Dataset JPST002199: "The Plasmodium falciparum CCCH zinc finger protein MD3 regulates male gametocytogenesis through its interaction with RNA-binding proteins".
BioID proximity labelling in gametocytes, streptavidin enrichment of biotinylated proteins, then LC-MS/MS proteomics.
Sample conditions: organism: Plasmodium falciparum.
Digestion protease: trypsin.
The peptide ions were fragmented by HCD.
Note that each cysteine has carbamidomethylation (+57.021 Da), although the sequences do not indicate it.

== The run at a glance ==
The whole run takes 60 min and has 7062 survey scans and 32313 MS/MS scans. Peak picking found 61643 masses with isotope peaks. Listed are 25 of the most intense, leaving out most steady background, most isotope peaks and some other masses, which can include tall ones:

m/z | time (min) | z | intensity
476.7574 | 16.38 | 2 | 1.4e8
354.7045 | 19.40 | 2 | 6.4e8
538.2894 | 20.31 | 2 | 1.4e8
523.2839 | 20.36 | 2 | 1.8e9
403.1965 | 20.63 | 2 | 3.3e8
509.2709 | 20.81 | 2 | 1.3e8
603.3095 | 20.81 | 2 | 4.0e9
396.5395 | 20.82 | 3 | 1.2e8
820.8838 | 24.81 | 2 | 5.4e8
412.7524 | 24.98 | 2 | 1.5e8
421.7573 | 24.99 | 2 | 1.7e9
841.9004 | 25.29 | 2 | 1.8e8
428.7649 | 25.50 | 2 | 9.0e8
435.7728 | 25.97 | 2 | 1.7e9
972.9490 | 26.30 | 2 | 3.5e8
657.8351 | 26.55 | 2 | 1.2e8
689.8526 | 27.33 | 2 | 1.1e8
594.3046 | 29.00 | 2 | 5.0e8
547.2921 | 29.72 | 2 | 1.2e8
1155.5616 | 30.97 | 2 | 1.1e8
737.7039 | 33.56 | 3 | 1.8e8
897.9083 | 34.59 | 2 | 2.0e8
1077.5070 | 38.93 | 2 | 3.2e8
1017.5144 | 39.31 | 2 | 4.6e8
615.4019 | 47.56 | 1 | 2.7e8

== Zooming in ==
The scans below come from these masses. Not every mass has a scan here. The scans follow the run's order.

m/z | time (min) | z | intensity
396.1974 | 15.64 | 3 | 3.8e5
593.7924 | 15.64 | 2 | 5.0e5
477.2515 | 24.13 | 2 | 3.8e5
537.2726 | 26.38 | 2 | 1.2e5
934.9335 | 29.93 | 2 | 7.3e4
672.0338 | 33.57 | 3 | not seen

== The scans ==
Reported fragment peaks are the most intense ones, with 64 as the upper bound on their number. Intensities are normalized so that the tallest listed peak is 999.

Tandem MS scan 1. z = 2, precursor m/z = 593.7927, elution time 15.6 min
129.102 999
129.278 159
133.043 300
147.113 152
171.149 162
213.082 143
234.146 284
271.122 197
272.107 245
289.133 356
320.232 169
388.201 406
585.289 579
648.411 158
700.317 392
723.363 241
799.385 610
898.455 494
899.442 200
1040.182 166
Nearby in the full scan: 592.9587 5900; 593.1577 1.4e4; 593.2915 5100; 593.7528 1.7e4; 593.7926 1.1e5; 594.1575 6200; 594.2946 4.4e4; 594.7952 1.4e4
Assignment: CKVVDYSTSK
Confidence: 99%
Identified fragments: {"y1-H2O+": 129.102, "a1+": 133.043, "y1+": 147.113, "y2+": 234.146, "b2-H2O+": 271.122, "b2-NH3+": 272.107, "b2+": 289.133, "b3+": 388.201, "y5+": 585.289, "y6+": 700.317, "y7+": 799.385, "y8+": 898.455}

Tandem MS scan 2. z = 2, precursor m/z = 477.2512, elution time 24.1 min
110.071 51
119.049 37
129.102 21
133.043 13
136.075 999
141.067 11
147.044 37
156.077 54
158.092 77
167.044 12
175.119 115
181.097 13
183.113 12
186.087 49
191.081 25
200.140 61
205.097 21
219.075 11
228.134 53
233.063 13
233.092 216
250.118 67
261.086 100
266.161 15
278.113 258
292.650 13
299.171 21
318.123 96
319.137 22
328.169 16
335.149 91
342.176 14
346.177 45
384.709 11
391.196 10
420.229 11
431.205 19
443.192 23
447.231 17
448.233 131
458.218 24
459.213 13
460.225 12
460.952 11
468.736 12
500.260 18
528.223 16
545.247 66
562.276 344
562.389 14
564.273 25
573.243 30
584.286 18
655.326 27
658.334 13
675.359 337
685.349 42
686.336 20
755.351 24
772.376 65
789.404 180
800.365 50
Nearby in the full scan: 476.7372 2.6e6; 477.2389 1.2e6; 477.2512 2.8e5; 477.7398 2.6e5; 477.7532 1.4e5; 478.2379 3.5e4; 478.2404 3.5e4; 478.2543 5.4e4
Assignment: NALAHKYH
Confidence: 90%
Identified fragments: {"immonium H": 110.071, "immonium Y": 136.075, "y1+": 156.077, "a2+": 158.092, "b2+": 186.087, "y4++": 292.650, "b3+": 299.171, "y2+": 319.137, "y5++": 328.169, "y6++": 384.709, "b7-NH3++": 391.196, "y7++": 420.229, "y3+": 447.231, "prec-NH3++": 468.736, "int AHKY": 500.260, "y4+": 584.286, "y5+": 655.326}

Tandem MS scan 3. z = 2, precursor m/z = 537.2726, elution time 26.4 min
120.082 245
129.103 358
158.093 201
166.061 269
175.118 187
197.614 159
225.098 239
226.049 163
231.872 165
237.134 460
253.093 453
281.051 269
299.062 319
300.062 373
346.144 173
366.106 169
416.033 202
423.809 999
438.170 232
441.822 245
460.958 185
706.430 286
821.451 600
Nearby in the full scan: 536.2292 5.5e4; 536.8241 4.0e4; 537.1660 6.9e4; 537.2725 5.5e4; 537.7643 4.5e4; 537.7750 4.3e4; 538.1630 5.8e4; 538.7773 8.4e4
Assignment: DHDTFLAVR
Confidence: 75%
Identified fragments: {"immonium F": 120.082, "y1-NH3+": 158.093, "y1+": 175.118, "a2+": 225.098, "b2+": 253.093, "y6+": 706.430, "y7+": 821.451}

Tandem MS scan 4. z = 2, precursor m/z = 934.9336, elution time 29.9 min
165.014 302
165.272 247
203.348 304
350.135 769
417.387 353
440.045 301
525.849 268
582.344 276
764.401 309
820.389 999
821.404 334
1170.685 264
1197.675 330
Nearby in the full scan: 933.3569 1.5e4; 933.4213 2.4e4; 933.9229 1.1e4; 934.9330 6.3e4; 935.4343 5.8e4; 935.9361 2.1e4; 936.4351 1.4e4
Assignment: YADLTEDQLPSCESLK
Confidence: 60%
Identified fragments: {"b3+": 350.135, "y7+": 820.389}

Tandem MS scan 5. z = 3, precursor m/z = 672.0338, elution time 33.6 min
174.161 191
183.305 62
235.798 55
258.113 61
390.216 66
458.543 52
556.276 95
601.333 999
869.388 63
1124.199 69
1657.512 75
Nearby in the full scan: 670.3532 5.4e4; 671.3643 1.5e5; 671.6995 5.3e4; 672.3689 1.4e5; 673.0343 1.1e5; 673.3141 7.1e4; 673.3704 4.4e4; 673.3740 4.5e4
Assignment: DLKDDLIKLFTEHVAEK
Confidence: 60%
Identified fragments: {"b10++": 601.333}

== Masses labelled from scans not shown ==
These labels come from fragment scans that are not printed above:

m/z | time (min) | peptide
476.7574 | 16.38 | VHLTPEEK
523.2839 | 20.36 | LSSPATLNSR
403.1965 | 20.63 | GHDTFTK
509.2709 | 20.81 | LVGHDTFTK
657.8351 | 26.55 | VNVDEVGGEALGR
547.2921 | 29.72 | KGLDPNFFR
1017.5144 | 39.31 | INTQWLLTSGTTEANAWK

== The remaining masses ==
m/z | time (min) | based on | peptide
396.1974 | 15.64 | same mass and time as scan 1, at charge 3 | CKVVDYSTSK
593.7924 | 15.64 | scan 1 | CKVVDYSTSK
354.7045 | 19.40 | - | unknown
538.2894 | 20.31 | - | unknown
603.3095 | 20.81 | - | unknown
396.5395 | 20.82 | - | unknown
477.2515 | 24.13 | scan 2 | NALAHKYH
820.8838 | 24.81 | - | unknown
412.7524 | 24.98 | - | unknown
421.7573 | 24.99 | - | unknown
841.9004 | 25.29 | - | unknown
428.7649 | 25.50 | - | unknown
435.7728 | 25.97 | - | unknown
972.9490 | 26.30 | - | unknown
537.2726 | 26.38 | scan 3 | DHDTFLAVR (uncertain)
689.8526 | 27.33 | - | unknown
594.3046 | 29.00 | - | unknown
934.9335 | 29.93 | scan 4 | YADLTEDQLPSCESLK (uncertain)
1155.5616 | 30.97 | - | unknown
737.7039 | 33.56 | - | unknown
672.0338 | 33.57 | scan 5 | DLKDDLIKLFTEHVAEK (uncertain)
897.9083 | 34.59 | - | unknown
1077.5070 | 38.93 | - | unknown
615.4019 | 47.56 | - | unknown